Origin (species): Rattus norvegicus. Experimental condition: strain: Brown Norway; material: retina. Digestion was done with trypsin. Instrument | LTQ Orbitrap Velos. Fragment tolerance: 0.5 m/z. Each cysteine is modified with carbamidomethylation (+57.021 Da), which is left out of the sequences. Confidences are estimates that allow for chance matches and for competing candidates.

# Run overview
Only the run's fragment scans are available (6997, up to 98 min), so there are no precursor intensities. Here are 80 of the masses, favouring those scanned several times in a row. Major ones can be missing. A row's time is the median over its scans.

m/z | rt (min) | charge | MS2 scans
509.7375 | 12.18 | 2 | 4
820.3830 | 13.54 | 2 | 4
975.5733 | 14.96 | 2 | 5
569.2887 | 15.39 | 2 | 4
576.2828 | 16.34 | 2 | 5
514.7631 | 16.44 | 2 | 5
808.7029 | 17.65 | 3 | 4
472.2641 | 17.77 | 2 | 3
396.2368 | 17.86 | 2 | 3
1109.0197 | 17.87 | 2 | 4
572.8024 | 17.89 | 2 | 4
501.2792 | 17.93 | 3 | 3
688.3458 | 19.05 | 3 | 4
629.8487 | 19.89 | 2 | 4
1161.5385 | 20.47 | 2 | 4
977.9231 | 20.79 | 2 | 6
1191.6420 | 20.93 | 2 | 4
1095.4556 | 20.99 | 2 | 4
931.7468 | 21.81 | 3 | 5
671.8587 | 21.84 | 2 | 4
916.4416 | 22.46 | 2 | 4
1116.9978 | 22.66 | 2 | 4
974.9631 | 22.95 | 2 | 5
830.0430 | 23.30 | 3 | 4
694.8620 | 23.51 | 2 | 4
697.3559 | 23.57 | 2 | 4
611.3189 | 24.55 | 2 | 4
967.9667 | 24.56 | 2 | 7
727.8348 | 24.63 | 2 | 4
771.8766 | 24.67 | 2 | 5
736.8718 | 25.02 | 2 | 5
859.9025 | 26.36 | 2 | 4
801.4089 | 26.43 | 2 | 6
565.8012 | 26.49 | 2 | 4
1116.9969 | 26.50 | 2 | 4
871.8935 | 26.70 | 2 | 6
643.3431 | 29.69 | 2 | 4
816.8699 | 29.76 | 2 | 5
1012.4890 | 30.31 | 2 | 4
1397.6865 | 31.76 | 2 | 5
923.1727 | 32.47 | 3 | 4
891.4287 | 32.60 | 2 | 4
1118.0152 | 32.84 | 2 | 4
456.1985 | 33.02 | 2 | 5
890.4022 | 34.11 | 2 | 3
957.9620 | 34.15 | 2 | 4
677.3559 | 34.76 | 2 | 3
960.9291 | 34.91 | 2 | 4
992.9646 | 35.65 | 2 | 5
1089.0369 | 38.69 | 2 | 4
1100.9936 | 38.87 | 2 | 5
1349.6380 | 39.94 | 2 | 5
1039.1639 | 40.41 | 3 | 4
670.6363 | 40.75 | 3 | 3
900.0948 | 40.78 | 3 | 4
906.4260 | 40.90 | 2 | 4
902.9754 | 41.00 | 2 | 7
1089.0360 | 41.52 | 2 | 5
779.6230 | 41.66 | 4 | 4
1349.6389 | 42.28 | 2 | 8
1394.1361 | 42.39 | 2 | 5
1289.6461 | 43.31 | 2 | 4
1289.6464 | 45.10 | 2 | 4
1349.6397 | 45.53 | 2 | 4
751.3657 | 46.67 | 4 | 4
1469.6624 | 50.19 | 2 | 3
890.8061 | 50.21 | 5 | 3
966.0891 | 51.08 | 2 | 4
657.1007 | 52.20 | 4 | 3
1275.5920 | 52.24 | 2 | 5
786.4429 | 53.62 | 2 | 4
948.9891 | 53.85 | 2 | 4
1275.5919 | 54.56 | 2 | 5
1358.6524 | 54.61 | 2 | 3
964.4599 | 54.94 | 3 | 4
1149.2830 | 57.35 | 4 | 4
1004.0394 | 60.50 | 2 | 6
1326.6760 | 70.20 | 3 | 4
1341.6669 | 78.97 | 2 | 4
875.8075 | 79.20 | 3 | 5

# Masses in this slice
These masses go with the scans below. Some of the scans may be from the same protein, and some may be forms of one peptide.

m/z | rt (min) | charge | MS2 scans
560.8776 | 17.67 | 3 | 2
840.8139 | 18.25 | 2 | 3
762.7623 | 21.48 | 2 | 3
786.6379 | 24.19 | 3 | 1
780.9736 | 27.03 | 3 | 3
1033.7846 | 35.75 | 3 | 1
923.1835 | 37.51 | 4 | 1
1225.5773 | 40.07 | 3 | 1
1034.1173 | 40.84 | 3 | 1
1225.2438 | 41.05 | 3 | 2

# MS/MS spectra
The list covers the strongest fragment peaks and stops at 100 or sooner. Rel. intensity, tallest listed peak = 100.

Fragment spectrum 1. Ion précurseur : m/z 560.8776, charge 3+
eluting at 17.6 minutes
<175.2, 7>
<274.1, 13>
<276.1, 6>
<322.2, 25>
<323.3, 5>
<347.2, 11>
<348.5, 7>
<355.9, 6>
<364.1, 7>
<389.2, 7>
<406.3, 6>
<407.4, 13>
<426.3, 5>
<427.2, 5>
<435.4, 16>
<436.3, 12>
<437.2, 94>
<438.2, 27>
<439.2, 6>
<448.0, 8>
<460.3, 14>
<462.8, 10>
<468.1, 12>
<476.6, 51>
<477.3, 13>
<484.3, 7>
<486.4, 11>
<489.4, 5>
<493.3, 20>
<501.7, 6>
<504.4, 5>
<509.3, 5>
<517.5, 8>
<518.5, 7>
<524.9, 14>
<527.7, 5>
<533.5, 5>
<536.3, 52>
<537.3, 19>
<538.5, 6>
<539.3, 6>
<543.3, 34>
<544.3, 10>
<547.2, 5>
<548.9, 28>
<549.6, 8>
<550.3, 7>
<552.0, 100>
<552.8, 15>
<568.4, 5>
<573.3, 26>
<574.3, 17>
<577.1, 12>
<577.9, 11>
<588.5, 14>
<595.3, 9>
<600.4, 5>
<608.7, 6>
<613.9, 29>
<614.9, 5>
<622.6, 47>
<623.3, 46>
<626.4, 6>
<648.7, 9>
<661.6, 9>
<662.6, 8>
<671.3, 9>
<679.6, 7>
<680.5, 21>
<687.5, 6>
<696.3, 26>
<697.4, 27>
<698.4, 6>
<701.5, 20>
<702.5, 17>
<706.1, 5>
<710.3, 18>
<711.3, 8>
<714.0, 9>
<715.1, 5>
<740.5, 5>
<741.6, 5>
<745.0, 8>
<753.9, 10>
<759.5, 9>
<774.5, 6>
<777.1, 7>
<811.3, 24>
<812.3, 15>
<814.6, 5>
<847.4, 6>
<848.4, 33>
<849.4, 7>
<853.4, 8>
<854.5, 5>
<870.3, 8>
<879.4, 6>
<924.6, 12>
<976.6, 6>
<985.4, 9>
Assignment: RYDCDCDCVDFR [99%]
Source protein: Gamma-crystallin S (Crygs, P0C5E9)
Peak identities:
mz,ion
175.2,y1+
322.2,y2+
406.3,y6++
437.2,y3+
438.2,y3+ iso1
486.4,y7++
493.3,b7++
536.3,y4+
537.3,y4+ iso1
573.3,b8++
595.3,b4+
613.9,b9-H2O++
622.6,b9++
671.3,b10-H2O++
680.5,b10++
696.3,y5+
710.3,b5+
711.3,b5+ iso1
753.9,b11++ or y11-H2O++
811.3,y6+
812.3,y6+ iso1
870.3,b6+
985.4,b7+

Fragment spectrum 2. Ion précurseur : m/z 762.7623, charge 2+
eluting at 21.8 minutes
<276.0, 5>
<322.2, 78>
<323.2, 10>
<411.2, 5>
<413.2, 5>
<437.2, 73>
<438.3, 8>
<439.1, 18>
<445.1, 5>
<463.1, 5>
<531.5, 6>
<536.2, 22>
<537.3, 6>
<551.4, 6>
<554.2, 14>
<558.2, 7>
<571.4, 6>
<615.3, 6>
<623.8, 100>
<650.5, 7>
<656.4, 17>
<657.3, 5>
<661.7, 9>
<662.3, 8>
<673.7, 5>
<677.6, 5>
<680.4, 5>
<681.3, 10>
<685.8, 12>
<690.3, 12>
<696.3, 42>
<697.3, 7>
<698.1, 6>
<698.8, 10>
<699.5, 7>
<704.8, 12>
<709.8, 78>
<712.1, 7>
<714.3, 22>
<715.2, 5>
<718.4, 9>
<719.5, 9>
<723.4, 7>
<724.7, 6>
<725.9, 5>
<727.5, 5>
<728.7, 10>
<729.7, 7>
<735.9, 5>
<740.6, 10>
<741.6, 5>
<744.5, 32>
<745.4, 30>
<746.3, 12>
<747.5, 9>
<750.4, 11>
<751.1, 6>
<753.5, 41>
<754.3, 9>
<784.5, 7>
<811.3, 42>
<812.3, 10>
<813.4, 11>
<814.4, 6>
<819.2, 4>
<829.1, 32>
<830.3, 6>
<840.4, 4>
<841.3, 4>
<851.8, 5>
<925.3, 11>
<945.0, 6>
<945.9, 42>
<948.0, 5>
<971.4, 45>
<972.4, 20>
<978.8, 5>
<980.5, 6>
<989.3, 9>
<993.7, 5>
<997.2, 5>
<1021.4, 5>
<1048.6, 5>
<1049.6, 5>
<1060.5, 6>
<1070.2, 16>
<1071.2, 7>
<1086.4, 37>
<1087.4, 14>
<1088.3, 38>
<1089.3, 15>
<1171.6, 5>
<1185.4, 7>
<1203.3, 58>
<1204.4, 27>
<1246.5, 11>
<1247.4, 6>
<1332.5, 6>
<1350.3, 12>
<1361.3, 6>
Against scan 1, the neutral mass is about 156.10 Da lighter. The peaks in common include that scan's y2+, y3+, y4+, y5+ and y6+. Moved by the same mass: that scan's b4+ to 439.1 (b3+ here), b5+ to 554.2 (b4+ here), b6+ to 714.3 (b5+ here), b7+ to 829.1 (b6+ here).
Assignment: YDCDCDCVDFR [99%]
Source protein: Gamma-crystallin S (Crygs, P0C5E9)
Peak identities:
mz,ion
322.2,y2+
411.2,a3+
437.2,y3+
438.3,y3+ iso1
439.1,b3+
536.2,y4+
537.3,y4+ iso1
554.2,b4+
623.8,y9++
681.3,y10++
696.3,y5+
697.3,y5+ iso1
714.3,b5+
715.2,b5+ iso1
753.5,precursor-H2O++
811.3,y6+
812.3,y6+ iso1
829.1,b6+
830.3,b6+ iso1
971.4,y7+
972.4,y7+ iso1
989.3,b7+
1086.4,y8+
1087.4,y8+ iso1
1088.3,b8+
1089.3,b8+ iso1
1203.3,b9+
1204.4,b9+ iso1
1246.5,y9+
1247.4,y9+ iso1
1350.3,b10+

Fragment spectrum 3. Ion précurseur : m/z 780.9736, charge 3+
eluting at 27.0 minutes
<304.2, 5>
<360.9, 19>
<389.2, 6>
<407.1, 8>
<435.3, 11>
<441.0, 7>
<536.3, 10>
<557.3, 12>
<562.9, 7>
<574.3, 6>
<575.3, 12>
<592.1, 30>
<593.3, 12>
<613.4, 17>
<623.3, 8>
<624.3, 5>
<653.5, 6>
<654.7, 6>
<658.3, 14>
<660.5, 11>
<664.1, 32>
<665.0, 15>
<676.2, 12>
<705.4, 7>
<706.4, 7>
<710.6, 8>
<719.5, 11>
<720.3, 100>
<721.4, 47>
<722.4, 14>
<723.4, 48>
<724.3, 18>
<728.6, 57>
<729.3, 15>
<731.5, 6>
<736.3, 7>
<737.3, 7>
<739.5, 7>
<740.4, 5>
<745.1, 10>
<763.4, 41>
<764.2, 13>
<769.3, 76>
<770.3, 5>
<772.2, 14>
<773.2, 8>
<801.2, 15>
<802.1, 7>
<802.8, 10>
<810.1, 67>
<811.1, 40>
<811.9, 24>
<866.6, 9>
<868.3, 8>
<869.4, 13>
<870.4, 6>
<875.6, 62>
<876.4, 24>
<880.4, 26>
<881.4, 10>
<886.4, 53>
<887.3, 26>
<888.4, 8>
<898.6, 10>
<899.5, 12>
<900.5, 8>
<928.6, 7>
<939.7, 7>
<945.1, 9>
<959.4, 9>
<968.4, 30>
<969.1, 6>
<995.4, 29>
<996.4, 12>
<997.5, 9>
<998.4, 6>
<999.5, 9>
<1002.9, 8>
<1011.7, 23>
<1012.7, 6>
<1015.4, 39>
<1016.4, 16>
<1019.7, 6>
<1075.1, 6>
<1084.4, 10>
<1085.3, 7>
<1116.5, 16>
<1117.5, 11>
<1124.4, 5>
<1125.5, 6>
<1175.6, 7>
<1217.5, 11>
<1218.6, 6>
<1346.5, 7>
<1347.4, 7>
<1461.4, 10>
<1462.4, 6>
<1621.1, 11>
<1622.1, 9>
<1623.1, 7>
Assignment: GDFSGQMYETTEDCPSTMER [99%]
Source protein: Gamma-crystallin S (Crygs, P0C5E9)
Peak identities:
mz,ion
304.2,y2+
360.9,y6++
389.2,b4-H2O+
407.1,b4+
435.3,y3+
441.0,y7++
536.3,y4+
562.9,y9++
574.3,b6-H2O+
575.3,b6-NH3+
592.1,b6+
593.3,b6+ iso1
613.4,y10++
623.3,y5+
664.1,y11++
705.4,b7-H2O+
706.4,b7-NH3+
720.3,y6+
721.4,y6+ iso1
723.4,b7+
724.3,b7+ iso1
728.6,y12++
731.5,b13++
810.1,y13++
868.3,b8-H2O+
869.4,b8-NH3+
870.4,b8-NH3+ iso1
875.6,y14++
880.4,y7+
881.4,y7+ iso1
886.4,b8+
887.3,b8+ iso1
939.7,y15++
968.4,y16++
995.4,y8+
996.4,y8+ iso1
1011.7,y17++
1015.4,b9+
1016.4,b9+ iso1
1075.1,b19-H2O++
1084.4,b19++
1116.5,b10+
1117.5,b10+ iso1
1124.4,y9+
1217.5,b11+
1218.6,b11+ iso1
1346.5,b12+
1347.4,b12+ iso1

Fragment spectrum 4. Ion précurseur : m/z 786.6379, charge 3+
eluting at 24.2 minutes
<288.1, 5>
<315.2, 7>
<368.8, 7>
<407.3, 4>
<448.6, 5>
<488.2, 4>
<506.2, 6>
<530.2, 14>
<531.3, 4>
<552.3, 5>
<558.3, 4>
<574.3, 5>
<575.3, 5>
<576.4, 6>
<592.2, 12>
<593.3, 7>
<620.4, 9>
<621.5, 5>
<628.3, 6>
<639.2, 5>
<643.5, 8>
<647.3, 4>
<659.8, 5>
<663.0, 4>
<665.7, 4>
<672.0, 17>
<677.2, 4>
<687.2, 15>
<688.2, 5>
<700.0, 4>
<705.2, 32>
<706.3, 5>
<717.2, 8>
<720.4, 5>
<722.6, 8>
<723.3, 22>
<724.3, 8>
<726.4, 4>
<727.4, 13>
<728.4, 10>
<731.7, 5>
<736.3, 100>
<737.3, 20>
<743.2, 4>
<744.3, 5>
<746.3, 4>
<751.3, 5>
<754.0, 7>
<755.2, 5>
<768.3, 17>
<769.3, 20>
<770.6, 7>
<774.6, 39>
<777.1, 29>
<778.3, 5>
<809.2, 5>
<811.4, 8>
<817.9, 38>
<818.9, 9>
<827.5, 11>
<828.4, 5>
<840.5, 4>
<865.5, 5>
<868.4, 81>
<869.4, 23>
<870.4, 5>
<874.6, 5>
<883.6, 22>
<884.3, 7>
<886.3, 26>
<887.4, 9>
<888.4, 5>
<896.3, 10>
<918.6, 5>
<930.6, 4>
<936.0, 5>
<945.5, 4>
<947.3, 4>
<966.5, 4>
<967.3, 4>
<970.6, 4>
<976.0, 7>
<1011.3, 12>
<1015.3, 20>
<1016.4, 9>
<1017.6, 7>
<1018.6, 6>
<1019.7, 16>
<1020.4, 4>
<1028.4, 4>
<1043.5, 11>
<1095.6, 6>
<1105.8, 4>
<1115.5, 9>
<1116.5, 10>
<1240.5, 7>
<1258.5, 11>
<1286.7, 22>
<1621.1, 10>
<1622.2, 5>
Assignment: GDFSGQMYETTEDCPSTM[Oxidation]ER selected as M+1 [99%]
Source protein: Gamma-crystallin S (Crygs, P0C5E9)
Peak identities:
mz,ion
407.3,b4+
506.2,y8++
552.3,y4+
574.3,b6-H2O+
592.2,b6+
639.2,y5+
672.0,y11++
705.2,b7-H2O+
723.3,b7+
724.3,b7+ iso1
727.4,y12-H2O++
736.3,y6+
737.3,y6+ iso1
811.4,b14++
817.9,y13++
868.4,b8-H2O+
869.4,b8-H2O+ iso1
883.6,y14++
886.3,b8+
887.4,b8+ iso1
896.3,y7+
947.3,y15++
976.0,y16++
1011.3,y8+
1015.3,b9+
1016.4,b9+ iso1
1019.7,y17++
1116.5,b10+

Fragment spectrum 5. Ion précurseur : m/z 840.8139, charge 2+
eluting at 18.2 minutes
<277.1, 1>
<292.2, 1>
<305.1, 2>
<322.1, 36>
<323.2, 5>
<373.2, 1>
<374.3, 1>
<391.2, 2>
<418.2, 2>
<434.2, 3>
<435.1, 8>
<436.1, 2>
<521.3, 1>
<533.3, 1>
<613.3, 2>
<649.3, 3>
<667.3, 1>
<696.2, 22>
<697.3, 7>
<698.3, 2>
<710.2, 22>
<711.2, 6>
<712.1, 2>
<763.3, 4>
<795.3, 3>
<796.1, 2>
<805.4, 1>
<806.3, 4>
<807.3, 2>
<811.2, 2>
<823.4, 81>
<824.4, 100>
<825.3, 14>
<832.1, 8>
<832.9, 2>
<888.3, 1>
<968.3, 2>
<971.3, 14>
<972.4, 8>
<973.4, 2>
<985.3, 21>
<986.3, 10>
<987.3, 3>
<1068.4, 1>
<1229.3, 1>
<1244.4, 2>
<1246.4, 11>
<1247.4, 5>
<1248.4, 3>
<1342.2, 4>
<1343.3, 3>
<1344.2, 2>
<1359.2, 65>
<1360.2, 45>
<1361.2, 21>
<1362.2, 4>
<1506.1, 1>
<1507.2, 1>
The same neutral mass as scan 1, in a different charge state. Shared peaks include scan 1's b5+, b7+, y2+ and y5+.
Assignment: RYDCDCDCVDFR [99%]
Source protein: Gamma-crystallin S (Crygs, P0C5E9)
Peak identities:
mz,ion
292.2,a2+
322.1,y2+
435.1,b3+
436.1,b3+ iso1
696.2,y5+
697.3,y5+ iso1
710.2,b5+
711.2,b5+ iso1
971.3,y7+
972.4,y7+ iso1
985.3,b7+
986.3,b7+ iso1
1244.4,b9+
1246.4,y9+
1247.4,y9+ iso1
1342.2,b10-NH3+
1343.3,b10-NH3+ iso1
1359.2,b10+
1360.2,b10+ iso1

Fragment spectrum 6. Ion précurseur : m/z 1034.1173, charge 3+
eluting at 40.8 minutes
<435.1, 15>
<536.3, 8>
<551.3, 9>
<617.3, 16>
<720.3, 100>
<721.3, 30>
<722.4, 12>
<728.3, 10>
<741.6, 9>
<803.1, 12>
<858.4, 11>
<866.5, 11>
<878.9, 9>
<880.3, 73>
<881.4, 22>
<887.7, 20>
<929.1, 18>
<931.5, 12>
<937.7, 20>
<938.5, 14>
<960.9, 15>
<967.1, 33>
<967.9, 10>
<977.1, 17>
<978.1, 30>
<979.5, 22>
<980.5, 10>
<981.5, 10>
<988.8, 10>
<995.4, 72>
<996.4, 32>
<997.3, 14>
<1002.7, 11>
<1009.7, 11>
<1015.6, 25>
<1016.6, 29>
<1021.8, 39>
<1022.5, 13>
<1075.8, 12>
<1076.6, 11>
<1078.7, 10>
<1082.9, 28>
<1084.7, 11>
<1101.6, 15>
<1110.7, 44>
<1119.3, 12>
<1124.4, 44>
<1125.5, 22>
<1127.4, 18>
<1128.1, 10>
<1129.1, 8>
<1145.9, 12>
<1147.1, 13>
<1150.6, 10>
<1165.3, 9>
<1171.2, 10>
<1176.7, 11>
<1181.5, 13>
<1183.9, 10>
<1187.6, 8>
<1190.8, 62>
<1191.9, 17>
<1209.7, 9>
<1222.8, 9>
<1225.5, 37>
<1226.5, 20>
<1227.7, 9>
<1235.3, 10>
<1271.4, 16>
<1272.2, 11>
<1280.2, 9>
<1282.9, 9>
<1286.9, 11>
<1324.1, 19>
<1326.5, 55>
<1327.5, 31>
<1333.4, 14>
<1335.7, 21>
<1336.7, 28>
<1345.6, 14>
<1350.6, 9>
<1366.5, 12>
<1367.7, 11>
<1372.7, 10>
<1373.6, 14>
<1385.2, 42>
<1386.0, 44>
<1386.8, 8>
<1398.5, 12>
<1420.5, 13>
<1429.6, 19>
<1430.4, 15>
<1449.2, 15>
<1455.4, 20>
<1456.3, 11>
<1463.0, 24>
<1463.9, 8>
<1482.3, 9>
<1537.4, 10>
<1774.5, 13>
Assignment: IQIFEKGDFSGQMYETTEDCPSTMER selected as M+1 [99%]
Source protein: Gamma-crystallin S (Crygs, P0C5E9)
Peak identities:
mz,ion
435.1,y3+
536.3,y4+
720.3,y6+
721.3,y6+ iso1
728.3,y12++
880.3,y7+
881.4,y7+ iso1
887.7,b15++
931.5,b8+
979.5,b17-H2O++
988.8,b17++
995.4,y8+
996.4,y8+ iso1
1101.6,b19-H2O++
1110.7,b19++
1124.4,y9+
1125.5,y9+ iso1
1171.2,y20++
1181.5,b20-H2O++
1190.8,b20++
1225.5,y10+
1226.5,y10+ iso1
1235.3,y21++
1282.9,b22++
1324.1,b23-H2O++
1326.5,y11+
1327.5,y11+ iso1
1350.6,b12+
1398.5,b24++
1429.6,y24++
1463.0,b25++

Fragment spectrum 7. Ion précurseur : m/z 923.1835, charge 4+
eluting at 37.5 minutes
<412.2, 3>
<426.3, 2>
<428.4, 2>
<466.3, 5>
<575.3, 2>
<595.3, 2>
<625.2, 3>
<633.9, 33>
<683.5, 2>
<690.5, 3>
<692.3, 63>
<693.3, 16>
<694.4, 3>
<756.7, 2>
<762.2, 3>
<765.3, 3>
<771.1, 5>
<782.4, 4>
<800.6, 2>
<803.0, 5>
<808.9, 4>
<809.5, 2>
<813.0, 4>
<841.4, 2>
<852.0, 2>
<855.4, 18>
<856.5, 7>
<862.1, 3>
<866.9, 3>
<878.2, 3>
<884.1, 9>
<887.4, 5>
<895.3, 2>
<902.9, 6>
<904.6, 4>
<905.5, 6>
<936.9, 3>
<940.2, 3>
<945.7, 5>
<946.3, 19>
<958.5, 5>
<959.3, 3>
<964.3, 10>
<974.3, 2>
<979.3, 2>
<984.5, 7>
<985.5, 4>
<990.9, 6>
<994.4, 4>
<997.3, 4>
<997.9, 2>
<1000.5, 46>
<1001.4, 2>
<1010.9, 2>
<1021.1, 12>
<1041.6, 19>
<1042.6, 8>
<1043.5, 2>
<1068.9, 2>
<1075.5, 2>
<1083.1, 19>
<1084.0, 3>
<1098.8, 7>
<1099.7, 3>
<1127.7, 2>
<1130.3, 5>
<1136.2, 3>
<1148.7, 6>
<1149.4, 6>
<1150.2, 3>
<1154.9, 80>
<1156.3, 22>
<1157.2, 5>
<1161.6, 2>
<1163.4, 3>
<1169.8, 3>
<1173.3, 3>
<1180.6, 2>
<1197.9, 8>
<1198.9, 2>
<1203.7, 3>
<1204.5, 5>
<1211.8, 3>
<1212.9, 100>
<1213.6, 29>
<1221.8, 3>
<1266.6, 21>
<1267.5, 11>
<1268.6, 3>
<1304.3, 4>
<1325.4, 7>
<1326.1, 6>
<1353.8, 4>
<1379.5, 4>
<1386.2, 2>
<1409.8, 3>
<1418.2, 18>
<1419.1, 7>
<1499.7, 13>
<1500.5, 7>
Assignment: VEGGTWAVYERPNFSGHM[Oxidation]YILPQGEYPEYQR [98%]
Source protein: Gamma-crystallin S (Crygs, P0C5E9)
Peak identities:
mz,ion
466.3,y3+
595.3,y4+
633.9,y10++
692.3,y5+
693.3,y5+ iso1
800.6,b8+
855.4,y6+
856.5,y6+ iso1
884.1,b23+++
964.3,y23+++
984.5,y7+
985.5,y7+ iso1
1000.5,b26+++
1021.1,y25+++
1041.6,y8+
1083.1,y26+++
1154.9,y29+++
1156.3,b20++
1212.9,b21++
1221.8,y20++
1266.6,y10+
1267.5,y10+ iso1
1353.8,b24++
1418.2,b25++
1499.7,b26++

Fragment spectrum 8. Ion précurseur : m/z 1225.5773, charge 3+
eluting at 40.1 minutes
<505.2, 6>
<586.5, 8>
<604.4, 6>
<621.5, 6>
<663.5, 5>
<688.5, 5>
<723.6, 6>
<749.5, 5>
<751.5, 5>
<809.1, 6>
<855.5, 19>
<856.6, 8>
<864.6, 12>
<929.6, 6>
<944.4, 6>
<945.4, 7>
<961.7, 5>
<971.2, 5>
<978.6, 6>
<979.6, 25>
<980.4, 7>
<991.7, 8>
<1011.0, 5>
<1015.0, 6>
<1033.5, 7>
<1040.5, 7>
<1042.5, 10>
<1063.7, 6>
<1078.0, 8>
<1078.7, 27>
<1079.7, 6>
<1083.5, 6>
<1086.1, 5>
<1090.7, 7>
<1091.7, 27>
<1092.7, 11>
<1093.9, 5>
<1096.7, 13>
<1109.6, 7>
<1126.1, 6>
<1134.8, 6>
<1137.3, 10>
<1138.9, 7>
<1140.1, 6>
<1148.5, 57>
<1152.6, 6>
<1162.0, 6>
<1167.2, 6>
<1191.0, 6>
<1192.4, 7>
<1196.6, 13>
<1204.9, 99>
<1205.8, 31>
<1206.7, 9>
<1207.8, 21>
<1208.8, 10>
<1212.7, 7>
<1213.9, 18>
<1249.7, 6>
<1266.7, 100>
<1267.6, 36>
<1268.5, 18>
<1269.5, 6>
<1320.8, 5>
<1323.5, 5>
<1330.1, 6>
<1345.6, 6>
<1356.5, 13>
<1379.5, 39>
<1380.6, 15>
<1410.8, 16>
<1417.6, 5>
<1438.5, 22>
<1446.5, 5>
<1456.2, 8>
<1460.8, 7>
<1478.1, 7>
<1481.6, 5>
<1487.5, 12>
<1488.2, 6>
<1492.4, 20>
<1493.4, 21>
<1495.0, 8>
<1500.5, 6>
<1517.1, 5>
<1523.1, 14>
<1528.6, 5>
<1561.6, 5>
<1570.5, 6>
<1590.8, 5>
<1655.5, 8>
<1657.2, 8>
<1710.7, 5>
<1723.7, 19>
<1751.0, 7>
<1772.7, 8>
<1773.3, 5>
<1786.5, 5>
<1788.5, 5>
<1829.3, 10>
Assignment: VEGGTWAVYERPN[Deamidated]FSGHMYILPQGEYPEYQR [40%] / VEGGTWAVYERPNFSGHMYILPQ[Deamidated]GEYPEYQR [30%] / another sequence or form [30%]
Source protein: Gamma-crystallin S (Crygs, P0C5E9), if the peptide is right
Peak identities under the best match:
mz,ion
855.5,y6+
856.6,y6+ iso1
1091.7,b19++
1148.5,b20++
1196.6,b21-NH3++ or b21-H2O++
1204.9,b21++
1213.9,y20++
1266.7,y10+
1267.6,y10+ iso1
1345.6,b12+
1356.5,y22++
1379.5,y11+
1380.6,y11+ iso1
1410.8,b25++
1438.5,y23++
1460.8,b13+
1487.5,y24++
1492.4,b26++
1523.1,y25++
1723.7,y29++
1751.0,b30++
1788.5,y30++

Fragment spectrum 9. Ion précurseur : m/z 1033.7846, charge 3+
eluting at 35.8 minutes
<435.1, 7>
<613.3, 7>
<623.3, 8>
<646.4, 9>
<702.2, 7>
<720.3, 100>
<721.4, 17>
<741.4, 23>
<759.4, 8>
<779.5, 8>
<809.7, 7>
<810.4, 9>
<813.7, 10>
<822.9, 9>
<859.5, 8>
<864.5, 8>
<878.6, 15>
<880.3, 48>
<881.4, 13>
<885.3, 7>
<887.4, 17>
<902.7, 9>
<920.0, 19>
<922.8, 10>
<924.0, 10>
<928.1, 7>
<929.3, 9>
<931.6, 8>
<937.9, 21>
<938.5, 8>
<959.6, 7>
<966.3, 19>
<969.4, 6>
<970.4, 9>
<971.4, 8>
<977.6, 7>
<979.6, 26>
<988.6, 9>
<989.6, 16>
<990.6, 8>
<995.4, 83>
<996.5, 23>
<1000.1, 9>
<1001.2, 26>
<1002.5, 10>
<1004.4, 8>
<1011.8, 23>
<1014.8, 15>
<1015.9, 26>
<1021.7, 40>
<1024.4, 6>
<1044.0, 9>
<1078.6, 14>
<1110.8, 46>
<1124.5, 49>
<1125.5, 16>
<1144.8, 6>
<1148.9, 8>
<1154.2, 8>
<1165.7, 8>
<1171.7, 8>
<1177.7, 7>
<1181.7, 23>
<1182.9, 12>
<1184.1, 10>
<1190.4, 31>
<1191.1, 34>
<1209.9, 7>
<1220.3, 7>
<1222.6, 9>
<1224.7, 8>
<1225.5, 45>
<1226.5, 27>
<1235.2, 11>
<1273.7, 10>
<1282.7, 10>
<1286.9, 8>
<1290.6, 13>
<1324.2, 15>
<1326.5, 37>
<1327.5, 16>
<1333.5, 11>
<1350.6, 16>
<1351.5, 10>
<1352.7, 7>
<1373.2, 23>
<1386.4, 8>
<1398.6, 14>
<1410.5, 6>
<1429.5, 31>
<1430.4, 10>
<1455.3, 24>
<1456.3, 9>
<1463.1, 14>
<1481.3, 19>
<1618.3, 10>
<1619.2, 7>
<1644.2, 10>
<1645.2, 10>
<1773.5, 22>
Compared with scan 3, this peptide measures about 758.43 Da heavier. Shared peaks include scan 3's y3+, y5+, y6+, y7+, y8+, y9+, y13++ and y17++. Moved by the same mass, divided by the ion's charge: that scan's b4+ to 1165.7 (b10+ here), b6+ to 1350.6 (b12+ here), b13++ to 1110.8 (b19++ here).
Assignment: IQIFEKGDFSGQMYETTEDCPSTMER [99%]
Source protein: Gamma-crystallin S (Crygs, P0C5E9)
Peak identities:
mz,ion
435.1,y3+
623.3,y5+
702.2,y6-H2O+
720.3,y6+
721.4,y6+ iso1
741.4,b13++ or b6-H2O+
759.4,b6+
809.7,y13++
822.9,b14++
878.6,b15-H2O++
880.3,y7+
881.4,y7+ iso1
887.4,b15++
931.6,b8+
937.9,b16++
979.6,b17-H2O++
988.6,b17++
995.4,y8+
996.5,y8+ iso1
1002.5,y17-H2O++
1011.8,y17++
1044.0,b18-H2O++
1078.6,b9+
1110.8,b19++
1124.5,y9+
1125.5,y9+ iso1
1165.7,b10+
1190.4,b20++
1222.6,b11+
1225.5,y10+
1226.5,y10+ iso1
1235.2,y21++
1273.7,b22-H2O++
1282.7,b22++
1324.2,b23-H2O++
1326.5,y11+
1327.5,y11+ iso1
1333.5,b23++ or b12-NH3+
1350.6,b12+
1351.5,b12+ iso1
1373.2,y23++
1398.6,b24++
1429.5,y24++
1463.1,b25++

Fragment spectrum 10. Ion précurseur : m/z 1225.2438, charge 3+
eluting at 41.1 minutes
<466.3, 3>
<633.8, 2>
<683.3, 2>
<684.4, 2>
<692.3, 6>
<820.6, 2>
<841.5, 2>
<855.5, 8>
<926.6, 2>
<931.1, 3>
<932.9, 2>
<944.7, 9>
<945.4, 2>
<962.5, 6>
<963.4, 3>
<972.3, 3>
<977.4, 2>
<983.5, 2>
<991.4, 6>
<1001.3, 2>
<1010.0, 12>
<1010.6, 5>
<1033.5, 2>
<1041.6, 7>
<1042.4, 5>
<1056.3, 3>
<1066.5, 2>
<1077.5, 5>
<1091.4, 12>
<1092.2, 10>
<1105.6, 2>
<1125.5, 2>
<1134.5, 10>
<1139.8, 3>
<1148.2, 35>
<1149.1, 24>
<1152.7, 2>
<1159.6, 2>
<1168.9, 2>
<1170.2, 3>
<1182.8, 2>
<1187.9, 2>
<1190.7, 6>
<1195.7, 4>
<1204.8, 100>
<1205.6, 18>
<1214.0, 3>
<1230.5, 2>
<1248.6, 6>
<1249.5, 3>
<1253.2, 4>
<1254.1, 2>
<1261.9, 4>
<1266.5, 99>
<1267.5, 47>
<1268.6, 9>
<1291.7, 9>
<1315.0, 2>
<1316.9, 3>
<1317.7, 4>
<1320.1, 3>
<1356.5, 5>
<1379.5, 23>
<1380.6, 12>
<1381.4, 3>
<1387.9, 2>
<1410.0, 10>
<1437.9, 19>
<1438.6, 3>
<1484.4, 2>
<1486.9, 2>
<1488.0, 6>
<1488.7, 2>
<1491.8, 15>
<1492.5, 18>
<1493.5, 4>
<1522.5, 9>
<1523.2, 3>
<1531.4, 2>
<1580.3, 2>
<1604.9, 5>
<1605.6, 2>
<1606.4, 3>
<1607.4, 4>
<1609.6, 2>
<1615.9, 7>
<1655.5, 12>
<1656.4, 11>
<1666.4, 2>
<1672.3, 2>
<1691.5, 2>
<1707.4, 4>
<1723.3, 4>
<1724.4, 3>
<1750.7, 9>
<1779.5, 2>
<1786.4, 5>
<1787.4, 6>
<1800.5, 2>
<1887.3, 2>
Against scan 7, the neutral mass is about 16.00 Da lighter. The peaks in common include scan 7's y3+, y5+ and y10+. Shifted by that mass, divided by the ion's charge: that scan's b20++ to 1148.2, b21++ to 1204.8, b25++ to 1410.0, b26++ to 1491.8.
Assignment: VEGGTWAVYERPNFSGHMYILPQGEYPEYQR [99%]
Source protein: Gamma-crystallin S (Crygs, P0C5E9)
Peak identities:
mz,ion
466.3,y3+
692.3,y5+
855.5,y6+ or y21-H2O+++
944.7,b17++
945.4,b9-H2O+
962.5,y15++
1010.0,b18++
1091.4,b19++
1148.2,b20++
1204.8,b21++
1248.6,b11+
1249.5,b11+ iso1
1253.2,b22++
1266.5,y10+
1267.5,y10+ iso1
1291.7,y21++
1379.5,y11+
1380.6,y11+ iso1
1410.0,b25++
1437.9,y23++
1491.8,b26++
1492.5,y12+
1493.5,y12+ iso1
1522.5,y25++
1615.9,y26++
1655.5,y13+
1656.4,y13+ iso1
1723.3,y29++
1750.7,b16+

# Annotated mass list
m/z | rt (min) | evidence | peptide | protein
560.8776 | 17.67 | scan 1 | RYDCDCDCVDFR | Crygs
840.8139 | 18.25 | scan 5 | RYDCDCDCVDFR | Crygs
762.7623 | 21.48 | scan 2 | YDCDCDCVDFR | Crygs
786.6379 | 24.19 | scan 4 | GDFSGQMYETTEDCPSTM[Oxidation]ER selected as M+1 | Crygs
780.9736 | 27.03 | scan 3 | GDFSGQMYETTEDCPSTMER | Crygs
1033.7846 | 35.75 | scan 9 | IQIFEKGDFSGQMYETTEDCPSTMER | Crygs
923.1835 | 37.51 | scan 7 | VEGGTWAVYERPNFSGHM[Oxidation]YILPQGEYPEYQR | Crygs
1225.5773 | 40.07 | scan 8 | VEGGTWAVYERPN[Deamidated]FSGHMYILPQGEYPEYQR (only a guess) | Crygs, if the peptide is right
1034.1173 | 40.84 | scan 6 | IQIFEKGDFSGQMYETTEDCPSTMER selected as M+1 | Crygs
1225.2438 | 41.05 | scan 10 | VEGGTWAVYERPNFSGHMYILPQGEYPEYQR | Crygs

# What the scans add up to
- Scans 1, 2, 3, 4, 5, 6, 7, 9 and 10: 5 peptides of Gamma-crystallin S (Crygs, P0C5E9). These scans cover residues 20-31, 42-72 and 96-121 of its 178 residues. Scan 8 may belong here too.